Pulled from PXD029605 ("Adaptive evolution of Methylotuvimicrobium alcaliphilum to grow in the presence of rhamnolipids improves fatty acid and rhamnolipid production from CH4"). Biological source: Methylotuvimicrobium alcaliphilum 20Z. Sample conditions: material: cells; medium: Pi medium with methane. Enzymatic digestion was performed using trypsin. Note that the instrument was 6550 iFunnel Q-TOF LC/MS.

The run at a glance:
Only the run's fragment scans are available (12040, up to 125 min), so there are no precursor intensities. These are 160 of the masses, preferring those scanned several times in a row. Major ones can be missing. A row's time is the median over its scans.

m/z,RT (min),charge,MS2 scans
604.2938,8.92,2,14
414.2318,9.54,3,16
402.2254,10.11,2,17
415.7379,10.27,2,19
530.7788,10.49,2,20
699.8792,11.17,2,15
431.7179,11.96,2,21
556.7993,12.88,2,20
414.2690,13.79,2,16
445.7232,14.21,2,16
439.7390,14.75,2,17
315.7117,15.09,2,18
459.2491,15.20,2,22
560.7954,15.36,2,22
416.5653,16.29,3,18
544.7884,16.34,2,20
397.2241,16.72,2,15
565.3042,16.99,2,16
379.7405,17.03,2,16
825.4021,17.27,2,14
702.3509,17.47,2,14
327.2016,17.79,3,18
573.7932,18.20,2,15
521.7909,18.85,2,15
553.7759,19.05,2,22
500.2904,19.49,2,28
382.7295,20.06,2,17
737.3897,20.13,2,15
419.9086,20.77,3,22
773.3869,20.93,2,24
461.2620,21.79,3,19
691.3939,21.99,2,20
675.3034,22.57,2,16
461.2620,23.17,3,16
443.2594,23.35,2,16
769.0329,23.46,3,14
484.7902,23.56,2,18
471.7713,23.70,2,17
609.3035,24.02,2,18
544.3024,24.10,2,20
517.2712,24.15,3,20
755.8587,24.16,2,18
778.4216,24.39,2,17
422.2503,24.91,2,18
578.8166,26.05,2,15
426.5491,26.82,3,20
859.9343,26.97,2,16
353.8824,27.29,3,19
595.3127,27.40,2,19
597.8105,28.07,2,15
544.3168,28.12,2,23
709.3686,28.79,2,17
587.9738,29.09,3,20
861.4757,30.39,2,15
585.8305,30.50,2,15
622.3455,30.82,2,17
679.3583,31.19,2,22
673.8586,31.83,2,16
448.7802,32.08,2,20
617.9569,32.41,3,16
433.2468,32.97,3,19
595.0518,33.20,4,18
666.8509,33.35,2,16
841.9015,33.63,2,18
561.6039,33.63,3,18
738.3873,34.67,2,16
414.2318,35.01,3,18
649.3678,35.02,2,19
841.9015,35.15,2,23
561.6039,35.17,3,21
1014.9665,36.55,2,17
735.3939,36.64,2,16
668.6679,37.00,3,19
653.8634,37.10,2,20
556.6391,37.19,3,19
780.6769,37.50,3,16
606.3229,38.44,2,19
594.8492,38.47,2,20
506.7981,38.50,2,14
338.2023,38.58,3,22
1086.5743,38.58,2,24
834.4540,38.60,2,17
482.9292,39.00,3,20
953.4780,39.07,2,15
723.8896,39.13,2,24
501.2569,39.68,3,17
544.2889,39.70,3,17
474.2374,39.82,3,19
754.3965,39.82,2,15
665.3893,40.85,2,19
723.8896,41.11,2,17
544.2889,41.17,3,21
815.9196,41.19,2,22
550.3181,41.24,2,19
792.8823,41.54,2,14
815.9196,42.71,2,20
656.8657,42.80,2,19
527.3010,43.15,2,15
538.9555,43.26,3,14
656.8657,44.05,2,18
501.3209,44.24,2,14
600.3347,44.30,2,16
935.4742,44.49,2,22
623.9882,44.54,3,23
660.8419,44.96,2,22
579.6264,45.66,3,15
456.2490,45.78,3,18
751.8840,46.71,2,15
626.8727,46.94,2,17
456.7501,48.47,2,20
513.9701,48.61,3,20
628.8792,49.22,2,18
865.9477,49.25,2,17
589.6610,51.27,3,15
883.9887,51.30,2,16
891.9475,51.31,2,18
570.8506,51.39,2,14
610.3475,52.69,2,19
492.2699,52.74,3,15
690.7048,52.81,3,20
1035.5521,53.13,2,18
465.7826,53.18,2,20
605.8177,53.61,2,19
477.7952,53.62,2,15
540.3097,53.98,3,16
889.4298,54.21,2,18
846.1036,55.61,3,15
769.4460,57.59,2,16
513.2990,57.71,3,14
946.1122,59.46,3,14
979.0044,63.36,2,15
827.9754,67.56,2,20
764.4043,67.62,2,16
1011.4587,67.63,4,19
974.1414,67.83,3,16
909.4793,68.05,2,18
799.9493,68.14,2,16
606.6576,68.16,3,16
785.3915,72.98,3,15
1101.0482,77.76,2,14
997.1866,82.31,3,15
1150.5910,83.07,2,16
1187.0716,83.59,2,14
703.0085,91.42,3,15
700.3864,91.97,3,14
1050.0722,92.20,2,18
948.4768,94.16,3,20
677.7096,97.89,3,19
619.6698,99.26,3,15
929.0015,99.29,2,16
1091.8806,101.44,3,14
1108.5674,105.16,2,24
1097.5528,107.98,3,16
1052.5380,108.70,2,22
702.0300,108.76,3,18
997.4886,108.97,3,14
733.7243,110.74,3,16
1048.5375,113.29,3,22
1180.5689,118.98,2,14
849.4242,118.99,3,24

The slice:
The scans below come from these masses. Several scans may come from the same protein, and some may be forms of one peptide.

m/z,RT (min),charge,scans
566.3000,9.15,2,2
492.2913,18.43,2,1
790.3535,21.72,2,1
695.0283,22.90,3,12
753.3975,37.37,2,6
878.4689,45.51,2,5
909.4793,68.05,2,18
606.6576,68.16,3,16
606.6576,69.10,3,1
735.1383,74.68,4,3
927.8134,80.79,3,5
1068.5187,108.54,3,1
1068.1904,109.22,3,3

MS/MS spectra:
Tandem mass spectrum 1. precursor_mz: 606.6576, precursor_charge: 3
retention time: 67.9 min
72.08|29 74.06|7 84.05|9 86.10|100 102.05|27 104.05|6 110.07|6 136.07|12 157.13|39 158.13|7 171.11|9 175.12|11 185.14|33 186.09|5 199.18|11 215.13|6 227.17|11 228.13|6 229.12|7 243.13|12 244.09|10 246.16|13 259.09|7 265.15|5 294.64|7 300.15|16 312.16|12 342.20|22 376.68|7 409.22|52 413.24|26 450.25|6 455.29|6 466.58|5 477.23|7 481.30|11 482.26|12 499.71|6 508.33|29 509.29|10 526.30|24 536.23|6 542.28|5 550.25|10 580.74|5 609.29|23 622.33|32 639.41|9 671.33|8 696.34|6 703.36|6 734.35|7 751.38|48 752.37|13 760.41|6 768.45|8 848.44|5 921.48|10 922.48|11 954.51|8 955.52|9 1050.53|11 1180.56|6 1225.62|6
Candidates, best first: {"ALDLLLEEGLENVYAR": 0.99}
From: Serine-glyoxylate aminotransferase (sgaA, G4T3S7)
Explained peaks:
86.10	immonium L/I
409.22	y3
751.38	y6
157.13	a2
622.33	y5
72.08	immonium V
102.05	immonium E
413.24	b4
342.20	internal-LDL
300.15	b3
246.16	y2
136.07	immonium Y
243.13	internal-LE
1050.53	y9
922.48	y8 M+1
175.12	y1
921.48	y8
244.09	internal-EN
171.11	internal-GL
639.41	b6
84.05	immonium E-H2O
955.52	b9 M+1
768.45	b7
954.51	b9
158.13	a2 M+1
229.12	internal-LD
734.35	y6-NH3
703.36	y12^2+
455.29	internal-LDLL

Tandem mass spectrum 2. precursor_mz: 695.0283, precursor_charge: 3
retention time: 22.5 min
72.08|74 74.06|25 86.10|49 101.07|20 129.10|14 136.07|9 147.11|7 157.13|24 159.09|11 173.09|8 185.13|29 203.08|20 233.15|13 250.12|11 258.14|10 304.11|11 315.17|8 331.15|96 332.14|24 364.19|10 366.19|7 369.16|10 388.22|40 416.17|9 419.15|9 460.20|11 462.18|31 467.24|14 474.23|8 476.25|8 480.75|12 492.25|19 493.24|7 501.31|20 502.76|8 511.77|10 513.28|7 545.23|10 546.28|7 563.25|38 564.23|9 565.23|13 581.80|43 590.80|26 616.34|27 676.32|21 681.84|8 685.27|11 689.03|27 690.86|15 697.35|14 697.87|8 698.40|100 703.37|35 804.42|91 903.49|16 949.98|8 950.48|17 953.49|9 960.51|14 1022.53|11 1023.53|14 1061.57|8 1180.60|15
Candidates, best first: {"AILATHNETATGVTSDIGGVR": 0.99}
From: Serine-glyoxylate aminotransferase (sgaA, G4T3S7)
Explained peaks:
804.42	y8
72.08	immonium V
86.10	immonium L/I
581.80	b12-H2O^2+
703.37	y7
185.13	b2
689.03	prec-H2O^3+
616.34	y6
590.80	b12^2+
74.06	immonium T
157.13	a2
501.31	y5
950.48	y19^2+ M+1
903.49	y9
690.86	b14^2+
1180.60	b12
1023.53	b10 M+1
467.24	b9-H2O^2+
960.51	y10
480.75	y10^2+
304.11	internal-TSD
1022.53	b10
511.77	b10^2+
258.14	internal-TGV
949.98	y19^2+
1061.57	y11
173.09	internal-AT
681.84	y14^2+
502.76	b10-H2O^2+
476.25	b9^2+

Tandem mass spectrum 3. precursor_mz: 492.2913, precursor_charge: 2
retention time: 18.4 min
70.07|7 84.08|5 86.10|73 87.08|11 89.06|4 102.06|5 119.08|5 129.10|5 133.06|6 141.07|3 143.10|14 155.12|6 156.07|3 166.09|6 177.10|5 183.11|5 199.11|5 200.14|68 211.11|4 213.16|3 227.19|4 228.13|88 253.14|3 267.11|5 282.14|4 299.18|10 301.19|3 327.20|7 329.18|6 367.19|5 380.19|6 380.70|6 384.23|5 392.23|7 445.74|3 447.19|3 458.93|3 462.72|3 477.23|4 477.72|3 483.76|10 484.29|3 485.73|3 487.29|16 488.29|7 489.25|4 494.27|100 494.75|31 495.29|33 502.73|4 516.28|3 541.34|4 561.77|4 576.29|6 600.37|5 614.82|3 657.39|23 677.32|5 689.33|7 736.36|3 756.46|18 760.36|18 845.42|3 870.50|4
Candidates, best first: {"INVGIGSPVK": 0.90}
From: Oxaloacetate decarboxylase alpha chain (oadA, G4SZ92)
Explained peaks:
228.13	b2
86.10	immonium L/I
200.14	a2
657.39	y7
756.46	y8
487.29	y5
327.20	b3
70.07	immonium P
84.08	immonium K-NH3
600.37	y6
367.19	b4-NH3
129.10	y1-H2O
384.23	b4
211.11	b2-NH3
870.50	y9

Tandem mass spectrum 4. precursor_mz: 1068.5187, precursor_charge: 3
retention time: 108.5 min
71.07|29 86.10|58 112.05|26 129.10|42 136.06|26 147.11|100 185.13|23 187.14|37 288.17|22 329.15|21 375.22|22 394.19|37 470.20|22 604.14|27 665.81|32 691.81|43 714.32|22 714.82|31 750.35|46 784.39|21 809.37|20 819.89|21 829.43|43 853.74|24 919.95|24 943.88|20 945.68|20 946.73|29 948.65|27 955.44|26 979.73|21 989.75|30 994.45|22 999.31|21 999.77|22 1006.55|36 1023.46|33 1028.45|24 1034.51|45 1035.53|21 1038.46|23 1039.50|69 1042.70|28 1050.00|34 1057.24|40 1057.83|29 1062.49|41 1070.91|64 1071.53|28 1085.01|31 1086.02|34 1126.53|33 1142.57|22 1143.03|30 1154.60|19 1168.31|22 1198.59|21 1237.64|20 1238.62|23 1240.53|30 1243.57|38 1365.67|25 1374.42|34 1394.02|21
Candidates, best first: no peptide assigned

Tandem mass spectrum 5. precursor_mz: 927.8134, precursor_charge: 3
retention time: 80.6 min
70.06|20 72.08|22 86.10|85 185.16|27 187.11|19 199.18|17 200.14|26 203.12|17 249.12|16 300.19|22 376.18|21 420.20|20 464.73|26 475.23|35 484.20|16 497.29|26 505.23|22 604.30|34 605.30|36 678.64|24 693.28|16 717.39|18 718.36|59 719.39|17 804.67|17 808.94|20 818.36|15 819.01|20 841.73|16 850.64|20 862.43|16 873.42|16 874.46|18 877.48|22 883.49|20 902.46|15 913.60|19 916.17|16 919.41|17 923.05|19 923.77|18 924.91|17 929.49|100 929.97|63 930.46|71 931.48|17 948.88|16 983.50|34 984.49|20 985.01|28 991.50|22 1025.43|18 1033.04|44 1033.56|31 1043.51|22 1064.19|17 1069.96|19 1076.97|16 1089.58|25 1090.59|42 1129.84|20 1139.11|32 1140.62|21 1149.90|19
Candidates, best first: {"LDFEVIVIERPWGEGIPLDDLEAR": 0.90}
From: Serine-glyoxylate aminotransferase (sgaA, G4T3S7)
Explained peaks:
86.10	immonium L/I
1033.04	y18^2+
604.30	b5
983.50	y17^2+
1139.11	y20^2+
464.73	y8^2+
1089.58	y19^2+
72.08	immonium V
505.23	b4
376.18	b3
70.06	immonium P
717.39	b6
862.43	y15^2+

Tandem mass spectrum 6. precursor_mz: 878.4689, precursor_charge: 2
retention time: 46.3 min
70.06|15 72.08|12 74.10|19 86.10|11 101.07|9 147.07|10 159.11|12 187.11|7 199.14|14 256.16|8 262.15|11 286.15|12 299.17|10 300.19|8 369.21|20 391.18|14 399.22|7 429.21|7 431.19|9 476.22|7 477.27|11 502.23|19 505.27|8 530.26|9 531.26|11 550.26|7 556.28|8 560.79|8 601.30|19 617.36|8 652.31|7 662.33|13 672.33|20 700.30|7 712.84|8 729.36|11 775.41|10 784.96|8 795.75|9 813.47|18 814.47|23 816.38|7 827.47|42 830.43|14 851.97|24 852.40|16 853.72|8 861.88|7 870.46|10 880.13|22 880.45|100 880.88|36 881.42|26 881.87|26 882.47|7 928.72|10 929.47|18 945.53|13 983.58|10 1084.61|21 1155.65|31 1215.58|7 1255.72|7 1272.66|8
Candidates, best first: {"APGEFVAGSLPGAINISR": 0.90}
From: Rhodanese domain protein (MEALZ_0401, G4SXP6)
Explained peaks:
827.47	y8
1155.65	y12
1084.61	y11
672.33	b7
601.30	b6
502.23	b5
929.47	b10
70.06	immonium P
72.08	immonium V
262.15	y2
729.36	b8
86.10	immonium L/I
431.19	internal-PGEF
530.26	internal-PGEFV
816.38	b9

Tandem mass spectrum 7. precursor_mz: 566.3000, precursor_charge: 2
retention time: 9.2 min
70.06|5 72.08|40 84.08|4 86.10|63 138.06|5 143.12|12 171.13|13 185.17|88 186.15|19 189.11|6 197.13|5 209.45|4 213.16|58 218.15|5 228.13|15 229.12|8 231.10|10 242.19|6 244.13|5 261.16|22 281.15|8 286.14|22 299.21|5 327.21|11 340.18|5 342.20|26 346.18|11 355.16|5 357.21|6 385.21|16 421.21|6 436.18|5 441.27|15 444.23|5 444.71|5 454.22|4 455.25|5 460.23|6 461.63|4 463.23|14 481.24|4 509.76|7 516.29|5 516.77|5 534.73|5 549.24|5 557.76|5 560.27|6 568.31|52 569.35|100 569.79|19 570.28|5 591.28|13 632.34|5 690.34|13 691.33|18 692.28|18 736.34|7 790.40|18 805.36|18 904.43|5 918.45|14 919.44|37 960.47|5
Candidates, best first: {"IVEHHGGNIR": 0.55}
From: histidine kinase (MEALZ_2908, G4T143), if the peptide is right
Explained peaks:
185.17	a2
86.10	immonium L/I
213.16	b2
72.08	immonium V
919.44	y8
342.20	b3
790.40	y7
509.76	y9^2+
460.23	y8^2+
516.29	y5

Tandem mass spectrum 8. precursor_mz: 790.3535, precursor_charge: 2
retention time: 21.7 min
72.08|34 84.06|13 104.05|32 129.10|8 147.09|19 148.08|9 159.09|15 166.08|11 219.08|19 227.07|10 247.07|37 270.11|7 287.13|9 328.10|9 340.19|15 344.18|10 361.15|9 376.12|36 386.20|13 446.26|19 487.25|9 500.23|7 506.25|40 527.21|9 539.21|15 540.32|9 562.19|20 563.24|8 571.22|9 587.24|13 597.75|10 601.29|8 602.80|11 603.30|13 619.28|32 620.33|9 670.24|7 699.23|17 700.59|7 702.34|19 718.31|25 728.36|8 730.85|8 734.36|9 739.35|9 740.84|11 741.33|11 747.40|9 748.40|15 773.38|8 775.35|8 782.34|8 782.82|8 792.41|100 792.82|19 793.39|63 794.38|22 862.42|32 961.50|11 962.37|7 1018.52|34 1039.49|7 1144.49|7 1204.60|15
Candidates, best first: {"MDEWGVDGAISGSQK": 0.99}
From: Serine-glyoxylate aminotransferase (sgaA, G4T3S7)
Explained peaks:
506.25	y5
247.07	b2
376.12	b3
72.08	immonium V
1018.52	y11
104.05	immonium M
862.42	y9
562.19	b4
219.08	a2
1204.60	y12
159.09	immonium W
603.30	y12^2+ M+1
602.80	y12^2+
961.50	y10
747.40	y8
129.10	y1-H2O

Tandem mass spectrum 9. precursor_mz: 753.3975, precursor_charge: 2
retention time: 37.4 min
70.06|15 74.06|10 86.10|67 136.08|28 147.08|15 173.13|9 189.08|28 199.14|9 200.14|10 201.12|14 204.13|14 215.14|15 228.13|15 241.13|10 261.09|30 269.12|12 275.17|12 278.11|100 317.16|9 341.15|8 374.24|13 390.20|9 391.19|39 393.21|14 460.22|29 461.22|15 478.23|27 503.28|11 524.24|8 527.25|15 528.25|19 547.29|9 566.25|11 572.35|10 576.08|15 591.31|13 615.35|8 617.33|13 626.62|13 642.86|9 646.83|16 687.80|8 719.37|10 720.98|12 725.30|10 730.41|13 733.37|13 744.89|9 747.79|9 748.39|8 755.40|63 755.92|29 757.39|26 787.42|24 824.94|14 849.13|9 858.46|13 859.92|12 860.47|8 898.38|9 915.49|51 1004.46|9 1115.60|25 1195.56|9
Candidates, best first: {"YNISLGAGLNEVAGK": 0.99}
From: Serine-glyoxylate aminotransferase (sgaA, G4T3S7)
Explained peaks:
278.11	b2
86.10	immonium L/I
915.49	y10
391.19	b3
261.09	b2-NH3
460.22	b4-H2O
136.08	immonium Y
478.23	b4
1115.60	y12
787.42	y8
228.13	internal-NI
204.13	y2
201.12	internal-IS
591.31	b5
617.33	y6
730.41	y7
374.24	y4
858.46	y9
275.17	y3
503.28	y5
719.37	b7
173.13	internal-IS-CO
744.89	prec-NH3^2+

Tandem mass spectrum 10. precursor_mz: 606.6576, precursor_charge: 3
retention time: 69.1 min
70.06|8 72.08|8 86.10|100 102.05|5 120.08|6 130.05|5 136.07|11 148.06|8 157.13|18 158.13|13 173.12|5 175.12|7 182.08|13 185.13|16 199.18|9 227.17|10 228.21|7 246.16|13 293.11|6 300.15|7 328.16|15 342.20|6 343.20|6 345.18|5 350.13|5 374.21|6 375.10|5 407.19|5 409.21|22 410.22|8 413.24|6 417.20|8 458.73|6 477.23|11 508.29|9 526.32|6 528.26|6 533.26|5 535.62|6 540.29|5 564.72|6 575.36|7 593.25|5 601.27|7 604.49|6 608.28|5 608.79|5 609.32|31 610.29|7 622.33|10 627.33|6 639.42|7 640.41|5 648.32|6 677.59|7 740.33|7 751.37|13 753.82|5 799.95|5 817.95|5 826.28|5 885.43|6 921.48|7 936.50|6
Same precursor as scan 1. Recurring here: that scan's b3, b4, b6, y1, y2, y5, y6 and y8.
Candidates, best first: {"ALDLLLEEGLENVYAR": 0.99}
From: Serine-glyoxylate aminotransferase (sgaA, G4T3S7)
Explained peaks:
86.10	immonium L/I
157.13	a2
185.13	b2
751.37	y6
246.16	y2
136.07	immonium Y
622.33	y5
227.17	internal-LL
508.29	y4
72.08	immonium V
639.42	b6
175.12	y1
921.48	y8
300.15	b3
936.50	b9-H2O
413.24	b4
526.32	b5
102.05	immonium E

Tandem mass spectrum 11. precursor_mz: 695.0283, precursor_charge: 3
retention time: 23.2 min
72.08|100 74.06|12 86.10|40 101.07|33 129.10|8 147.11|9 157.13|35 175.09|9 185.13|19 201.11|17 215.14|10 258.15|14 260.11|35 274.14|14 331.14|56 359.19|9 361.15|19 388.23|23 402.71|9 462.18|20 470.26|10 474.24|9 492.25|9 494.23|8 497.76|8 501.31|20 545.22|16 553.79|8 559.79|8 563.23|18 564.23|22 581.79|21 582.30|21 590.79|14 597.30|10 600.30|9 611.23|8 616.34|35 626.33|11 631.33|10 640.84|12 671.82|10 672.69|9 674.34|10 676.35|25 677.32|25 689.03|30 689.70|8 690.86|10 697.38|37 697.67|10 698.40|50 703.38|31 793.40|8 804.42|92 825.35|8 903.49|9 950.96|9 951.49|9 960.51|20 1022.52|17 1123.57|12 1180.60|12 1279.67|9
The same precursor as scan 2. Recurring here: scan 2's b12^2+, b14^2+, y5, y6, y7, y8, y9 and y10.
Candidates, best first: {"AILATHNETATGVTSDIGGVR": 0.99}
From: Serine-glyoxylate aminotransferase (sgaA, G4T3S7)
Explained peaks:
72.08	immonium V
804.42	y8
86.10	immonium L/I
616.34	y6
703.38	y7
689.03	prec-H2O^3+
388.23	y4
582.30	b12-NH3^2+
581.79	b12-H2O^2+
960.51	y10
501.31	y5
185.13	b2
1022.52	b10
258.15	internal-TGV
590.79	b12^2+
274.14	internal-TAT
1180.60	b12
1123.57	b11
74.06	immonium T
690.86	b14^2+
631.33	b13-H2O^2+
359.19	internal-TGVT
903.49	y9
402.71	y8^2+
1279.67	b13
951.49	b9
553.79	b11-NH3^2+

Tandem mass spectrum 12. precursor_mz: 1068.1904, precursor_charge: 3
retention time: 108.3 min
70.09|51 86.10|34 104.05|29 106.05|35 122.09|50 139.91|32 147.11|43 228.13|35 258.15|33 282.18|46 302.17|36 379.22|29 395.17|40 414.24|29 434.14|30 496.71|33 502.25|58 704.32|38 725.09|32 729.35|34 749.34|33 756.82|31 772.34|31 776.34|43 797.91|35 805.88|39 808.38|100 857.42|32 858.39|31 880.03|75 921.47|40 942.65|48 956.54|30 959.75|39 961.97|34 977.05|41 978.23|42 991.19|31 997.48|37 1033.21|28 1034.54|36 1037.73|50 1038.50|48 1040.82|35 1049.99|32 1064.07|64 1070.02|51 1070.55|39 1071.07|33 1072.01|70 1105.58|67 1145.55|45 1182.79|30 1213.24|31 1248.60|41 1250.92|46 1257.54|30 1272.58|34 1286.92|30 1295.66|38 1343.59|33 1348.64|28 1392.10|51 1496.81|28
Candidates, best first: {"IGHVGDMNDVSMLGAIAGVEMALLDNGFDIK": 0.60}
From: Serine-glyoxylate aminotransferase (sgaA, G4T3S7), if the peptide is right
Explained peaks:
808.38	y7
1105.58	y10
122.09	y2-NH3^2+
147.11	y1
805.88	b16^2+
1034.54	y9
86.10	immonium L/I
749.34	b15^2+
104.05	immonium M
1348.64	y12-NH3

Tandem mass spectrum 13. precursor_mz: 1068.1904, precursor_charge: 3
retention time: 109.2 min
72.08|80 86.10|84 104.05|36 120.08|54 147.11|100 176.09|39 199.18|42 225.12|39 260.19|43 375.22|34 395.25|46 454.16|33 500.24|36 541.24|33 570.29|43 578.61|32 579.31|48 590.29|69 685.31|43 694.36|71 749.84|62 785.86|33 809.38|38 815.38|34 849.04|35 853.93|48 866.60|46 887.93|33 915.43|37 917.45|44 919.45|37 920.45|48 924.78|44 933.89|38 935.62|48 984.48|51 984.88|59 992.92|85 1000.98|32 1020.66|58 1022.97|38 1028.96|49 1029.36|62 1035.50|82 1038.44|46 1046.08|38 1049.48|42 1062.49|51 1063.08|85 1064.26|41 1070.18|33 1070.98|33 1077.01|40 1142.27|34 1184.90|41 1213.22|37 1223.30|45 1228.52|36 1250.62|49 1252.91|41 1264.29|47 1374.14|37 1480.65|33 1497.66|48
Candidates, best first: {"IGHVGDMNDVSMLGAIAGVEMALLDNGFDIK": 0.60}
From: Serine-glyoxylate aminotransferase (sgaA, G4T3S7), if the peptide is right
Explained peaks:
147.11	y1
86.10	immonium L/I
72.08	immonium V
120.08	immonium F
1497.66	b15
579.31	y5
685.31	b13^2+
1049.48	b21^2+
919.45	b19^2+
104.05	immonium M
375.22	y3
1480.65	b15-NH3

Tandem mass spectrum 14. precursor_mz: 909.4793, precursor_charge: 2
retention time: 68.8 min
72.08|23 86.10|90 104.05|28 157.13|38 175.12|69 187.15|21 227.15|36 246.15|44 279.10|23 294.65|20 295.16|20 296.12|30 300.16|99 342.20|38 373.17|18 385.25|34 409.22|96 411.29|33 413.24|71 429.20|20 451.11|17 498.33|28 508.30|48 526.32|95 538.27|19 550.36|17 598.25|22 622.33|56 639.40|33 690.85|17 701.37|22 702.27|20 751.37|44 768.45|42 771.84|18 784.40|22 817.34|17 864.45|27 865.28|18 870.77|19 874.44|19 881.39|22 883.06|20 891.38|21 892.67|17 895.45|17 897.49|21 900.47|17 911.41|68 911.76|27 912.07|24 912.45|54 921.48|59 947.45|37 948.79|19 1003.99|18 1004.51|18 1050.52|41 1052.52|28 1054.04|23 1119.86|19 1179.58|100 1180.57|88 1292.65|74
The same neutral mass as scan 1, at another charge. The peaks in common include that scan's b7, y1, y2, y3, y5, y6, y8 and y9.
Candidates, best first: {"ALDLLLEEGLENVYAR": 0.99}
From: Serine-glyoxylate aminotransferase (sgaA, G4T3S7)
Explained peaks:
1179.58	y10
300.16	b3
409.22	y3
526.32	b5
86.10	immonium L/I
1292.65	y11
413.24	b4
175.12	y1
921.48	y8
622.33	y5
751.37	y6
246.15	y2
768.45	b7
1050.52	y9
157.13	a2
342.20	internal-LDL
385.25	a4
639.40	b6
498.33	a5
864.45	y7
72.08	immonium V
897.49	b8
429.20	internal-LEEG
900.47	prec-H2O^2+

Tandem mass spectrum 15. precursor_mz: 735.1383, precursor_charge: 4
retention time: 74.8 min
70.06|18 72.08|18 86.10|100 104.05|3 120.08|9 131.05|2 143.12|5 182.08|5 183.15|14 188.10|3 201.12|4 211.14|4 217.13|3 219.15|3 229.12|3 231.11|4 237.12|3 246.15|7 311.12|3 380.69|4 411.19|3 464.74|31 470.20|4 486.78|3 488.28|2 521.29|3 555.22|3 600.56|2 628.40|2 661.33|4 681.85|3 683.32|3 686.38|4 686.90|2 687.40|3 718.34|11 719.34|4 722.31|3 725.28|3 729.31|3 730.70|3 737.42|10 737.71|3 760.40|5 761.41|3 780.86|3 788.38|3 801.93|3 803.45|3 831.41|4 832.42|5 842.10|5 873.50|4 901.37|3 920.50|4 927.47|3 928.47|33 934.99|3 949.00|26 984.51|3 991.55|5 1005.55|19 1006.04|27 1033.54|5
Against scan 5, this peptide measures about 156.11 Da heavier. Recurring here: that scan's y8^2+. Shifted by that mass: that scan's b4 to 661.33 (b5 here), b5 to 760.40 (b6 here), b6 to 873.50 (b7 here).
Candidates, best first: {"RLDFEVIVIERPWGEGIPLDDLEAR": 0.99}
From: Serine-glyoxylate aminotransferase (sgaA, G4T3S7)
Explained peaks:
86.10	immonium L/I
928.47	y8
464.74	y8^2+
1006.04	b17^2+ M+1
949.00	b16^2+
1005.55	b17^2+
70.06	immonium P
72.08	immonium V
183.15	internal-IP-CO
718.34	y6
120.08	immonium F
246.15	y2
760.40	b6
211.14	internal-IP
873.50	b7
661.33	b5
201.12	internal-LD-CO
831.41	y7
920.50	b15^2+
486.78	b8^2+
521.29	y9^2+
188.10	y3^2+
229.12	internal-LD
488.28	y4

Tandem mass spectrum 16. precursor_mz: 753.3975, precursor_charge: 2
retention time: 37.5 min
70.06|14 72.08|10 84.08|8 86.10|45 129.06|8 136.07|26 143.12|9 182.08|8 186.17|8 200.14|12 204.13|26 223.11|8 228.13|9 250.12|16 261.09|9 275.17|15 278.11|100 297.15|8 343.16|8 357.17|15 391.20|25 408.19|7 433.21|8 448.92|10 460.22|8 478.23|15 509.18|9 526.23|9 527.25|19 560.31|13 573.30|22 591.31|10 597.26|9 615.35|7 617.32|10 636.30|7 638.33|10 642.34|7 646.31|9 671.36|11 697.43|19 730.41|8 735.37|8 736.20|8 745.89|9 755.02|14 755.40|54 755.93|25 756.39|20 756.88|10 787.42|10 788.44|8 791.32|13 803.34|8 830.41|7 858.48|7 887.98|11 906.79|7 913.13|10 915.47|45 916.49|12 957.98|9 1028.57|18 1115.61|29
The same precursor as scan 9 and at about the same time. The peaks in common include scan 9's b5, y2, y3, y6, y7, y8, y9 and y12.
Candidates, best first: {"YNISLGAGLNEVAGK": 0.99}
From: Serine-glyoxylate aminotransferase (sgaA, G4T3S7)
Explained peaks:
278.11	b2
86.10	immonium L/I
1115.61	y12
136.07	immonium Y
204.13	y2
391.20	b3
573.30	b5-H2O
1028.57	y11
250.12	a2
275.17	y3
357.17	internal-LNE
478.23	b4
200.14	internal-NI-CO
617.32	y6
72.08	immonium V
787.42	y8
591.31	b5
261.09	b2-NH3
228.13	internal-NI
129.06	internal-GA
460.22	b4-H2O
84.08	immonium K-NH3
730.41	y7
343.16	internal-NEV
858.48	y9

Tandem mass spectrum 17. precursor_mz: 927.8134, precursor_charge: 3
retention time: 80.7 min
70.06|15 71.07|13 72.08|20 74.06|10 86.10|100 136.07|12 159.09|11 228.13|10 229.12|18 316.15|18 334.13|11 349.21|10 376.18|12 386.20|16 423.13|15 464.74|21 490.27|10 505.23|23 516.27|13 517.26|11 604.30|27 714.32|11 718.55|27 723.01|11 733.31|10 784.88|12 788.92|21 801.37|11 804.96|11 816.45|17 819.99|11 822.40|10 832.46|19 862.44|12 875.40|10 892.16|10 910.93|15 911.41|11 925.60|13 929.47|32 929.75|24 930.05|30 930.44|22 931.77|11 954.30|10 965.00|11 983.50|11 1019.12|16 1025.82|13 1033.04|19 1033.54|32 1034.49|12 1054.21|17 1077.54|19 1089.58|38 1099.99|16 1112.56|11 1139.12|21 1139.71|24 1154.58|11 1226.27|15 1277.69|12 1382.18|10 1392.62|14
The same precursor as scan 5 and at about the same time. The peaks in common include scan 5's b4, b5, y8^2+, y15^2+, y17^2+, y18^2+, y19^2+ and y20^2+.
Candidates, best first: {"LDFEVIVIERPWGEGIPLDDLEAR": 0.90}
From: Serine-glyoxylate aminotransferase (sgaA, G4T3S7)
Explained peaks:
86.10	immonium L/I
1089.58	y19^2+
1033.54	y18^2+ M+1
604.30	b5
505.23	b4
1139.12	y20^2+
464.74	y8^2+
72.08	immonium V
1033.04	y18^2+
229.12	b2
816.45	b7
70.06	immonium P
862.44	y15^2+
376.18	b3
983.50	y17^2+
159.09	immonium W

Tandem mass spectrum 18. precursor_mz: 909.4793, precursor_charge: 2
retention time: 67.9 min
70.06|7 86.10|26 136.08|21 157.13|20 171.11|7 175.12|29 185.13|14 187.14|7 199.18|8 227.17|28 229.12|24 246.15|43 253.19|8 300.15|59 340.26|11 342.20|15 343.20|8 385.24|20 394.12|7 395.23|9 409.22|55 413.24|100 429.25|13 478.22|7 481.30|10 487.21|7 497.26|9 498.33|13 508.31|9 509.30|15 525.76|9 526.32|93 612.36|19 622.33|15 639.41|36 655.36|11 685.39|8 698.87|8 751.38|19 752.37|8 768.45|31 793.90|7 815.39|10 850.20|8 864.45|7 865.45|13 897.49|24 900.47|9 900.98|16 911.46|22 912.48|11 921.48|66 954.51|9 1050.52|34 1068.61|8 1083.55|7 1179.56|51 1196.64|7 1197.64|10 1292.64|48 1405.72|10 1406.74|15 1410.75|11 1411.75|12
The same precursor as scan 14. Recurring here: scan 14's y3, y5, y6, y7, y8, y9, y10 and y11.
Candidates, best first: {"ALDLLLEEGLENVYAR": 0.99}
From: Serine-glyoxylate aminotransferase (sgaA, G4T3S7)
Explained peaks:
413.24	b4
526.32	b5
921.48	y8
300.15	b3
409.22	y3
1179.56	y10
1292.64	y11
246.15	y2
639.41	b6
1050.52	y9
768.45	b7
175.12	y1
227.17	internal-LL
86.10	immonium L/I
897.49	b8
229.12	internal-LD
136.08	immonium Y
157.13	a2
385.24	a4
751.38	y6
900.98	prec-NH3^2+
622.33	y5
342.20	internal-LDL
185.13	b2
498.33	a5
865.45	y15-NH3^2+
340.26	internal-LLL
1405.72	y12
1197.64	b11 M+1
395.23	b4-H2O
900.47	prec-H2O^2+
954.51	b9
525.76	y9^2+
508.31	b5-H2O
199.18	internal-LL-CO
171.11	internal-GL
1196.64	b11
864.45	y7

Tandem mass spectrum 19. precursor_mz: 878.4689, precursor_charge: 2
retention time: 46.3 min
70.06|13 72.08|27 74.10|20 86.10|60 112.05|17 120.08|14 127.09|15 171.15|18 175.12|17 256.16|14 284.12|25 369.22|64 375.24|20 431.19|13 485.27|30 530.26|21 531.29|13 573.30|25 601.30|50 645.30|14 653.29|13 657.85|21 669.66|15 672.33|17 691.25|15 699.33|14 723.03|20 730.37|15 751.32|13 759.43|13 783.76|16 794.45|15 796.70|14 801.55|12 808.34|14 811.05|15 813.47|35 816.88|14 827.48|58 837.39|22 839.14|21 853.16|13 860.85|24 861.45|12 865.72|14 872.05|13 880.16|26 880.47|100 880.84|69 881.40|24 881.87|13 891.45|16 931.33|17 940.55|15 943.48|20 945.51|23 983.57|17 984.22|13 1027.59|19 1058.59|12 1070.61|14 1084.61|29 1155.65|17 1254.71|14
Same precursor as scan 6 and at about the same time. Recurring here: that scan's b6, b7, y8, y11 and y12.
Candidates, best first: {"APGEFVAGSLPGAINISR": 0.90}
From: Rhodanese domain protein (MEALZ_0401, G4SXP6)
Explained peaks:
86.10	immonium L/I
827.48	y8
601.30	b6
1084.61	y11
72.08	immonium V
573.30	a6
284.12	internal-PGE
530.26	internal-PGEFV
375.24	y3
1027.59	y10
1155.65	y12
175.12	y1
672.33	b7
940.55	y9
120.08	immonium F
1254.71	y13
431.19	internal-PGEF
70.06	immonium P

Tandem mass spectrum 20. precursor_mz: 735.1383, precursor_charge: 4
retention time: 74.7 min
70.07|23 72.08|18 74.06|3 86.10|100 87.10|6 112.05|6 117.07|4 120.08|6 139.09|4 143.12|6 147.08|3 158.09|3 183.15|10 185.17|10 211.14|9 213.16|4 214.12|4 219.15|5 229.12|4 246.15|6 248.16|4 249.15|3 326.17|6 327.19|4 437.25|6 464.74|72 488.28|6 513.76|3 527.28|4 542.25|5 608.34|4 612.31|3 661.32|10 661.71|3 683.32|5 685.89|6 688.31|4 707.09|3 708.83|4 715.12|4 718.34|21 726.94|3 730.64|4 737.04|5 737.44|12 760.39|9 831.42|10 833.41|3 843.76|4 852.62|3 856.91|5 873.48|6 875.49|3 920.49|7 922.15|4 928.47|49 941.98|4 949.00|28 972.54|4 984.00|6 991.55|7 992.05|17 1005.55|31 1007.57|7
The same precursor as scan 15 and at about the same time. Shared peaks include that scan's b16^2+, b17^2+, y2, y4, y6, y7, y8 and y8^2+.
Candidates, best first: {"RLDFEVIVIERPWGEGIPLDDLEAR": 0.99}
From: Serine-glyoxylate aminotransferase (sgaA, G4T3S7)
Explained peaks:
86.10	immonium L/I
464.74	y8^2+
928.47	y8
1005.55	b17^2+
949.00	b16^2+
70.07	immonium P
718.34	y6
72.08	immonium V
661.32	b5
831.42	y7
183.15	internal-IP-CO
185.17	internal-VI-CO
760.39	b6
211.14	internal-IP
920.49	b15^2+
488.28	y4
326.17	internal-PLD
685.89	b11^2+
120.08	immonium F
437.25	b7^2+
246.15	y2
873.48	b7
683.32	internal-PLDDLE
213.16	internal-VI
972.54	b8
730.64	prec-H2O^4+
158.09	y1-NH3

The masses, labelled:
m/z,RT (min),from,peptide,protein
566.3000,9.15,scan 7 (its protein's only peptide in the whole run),IVEHHGGNIR (uncertain),"histidine kinase (G4T143), if the peptide is right (rests on one peptide)"
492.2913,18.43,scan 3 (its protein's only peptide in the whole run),INVGIGSPVK,oadA (rests on one peptide)
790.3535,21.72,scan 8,MDEWGVDGAISGSQK,sgaA
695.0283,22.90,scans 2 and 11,AILATHNETATGVTSDIGGVR,sgaA
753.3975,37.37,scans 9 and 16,YNISLGAGLNEVAGK,sgaA
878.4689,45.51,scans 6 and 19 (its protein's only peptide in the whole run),APGEFVAGSLPGAINISR,Rhodanese domain protein (G4SXP6) (rests on one peptide)
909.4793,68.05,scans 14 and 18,ALDLLLEEGLENVYAR,sgaA
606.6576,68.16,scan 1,ALDLLLEEGLENVYAR,sgaA
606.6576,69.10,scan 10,ALDLLLEEGLENVYAR,sgaA
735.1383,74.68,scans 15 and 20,RLDFEVIVIERPWGEGIPLDDLEAR,sgaA
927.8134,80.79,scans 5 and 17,LDFEVIVIERPWGEGIPLDDLEAR,sgaA
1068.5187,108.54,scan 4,unassigned,-
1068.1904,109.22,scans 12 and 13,IGHVGDMNDVSMLGAIAGVEMALLDNGFDIK (uncertain),"sgaA, if the peptide is right"

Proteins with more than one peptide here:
- Scans 1, 2, 5, 8, 9, 10, 11, 14, 15, 16, 17, 18 and 20: 6 peptides of Serine-glyoxylate aminotransferase (sgaA, G4T3S7). These scans cover residues 100-124, 135-155, 182-196, 256-271 and 323-337 of its 387 residues. Scans 12 and 13 may belong here too.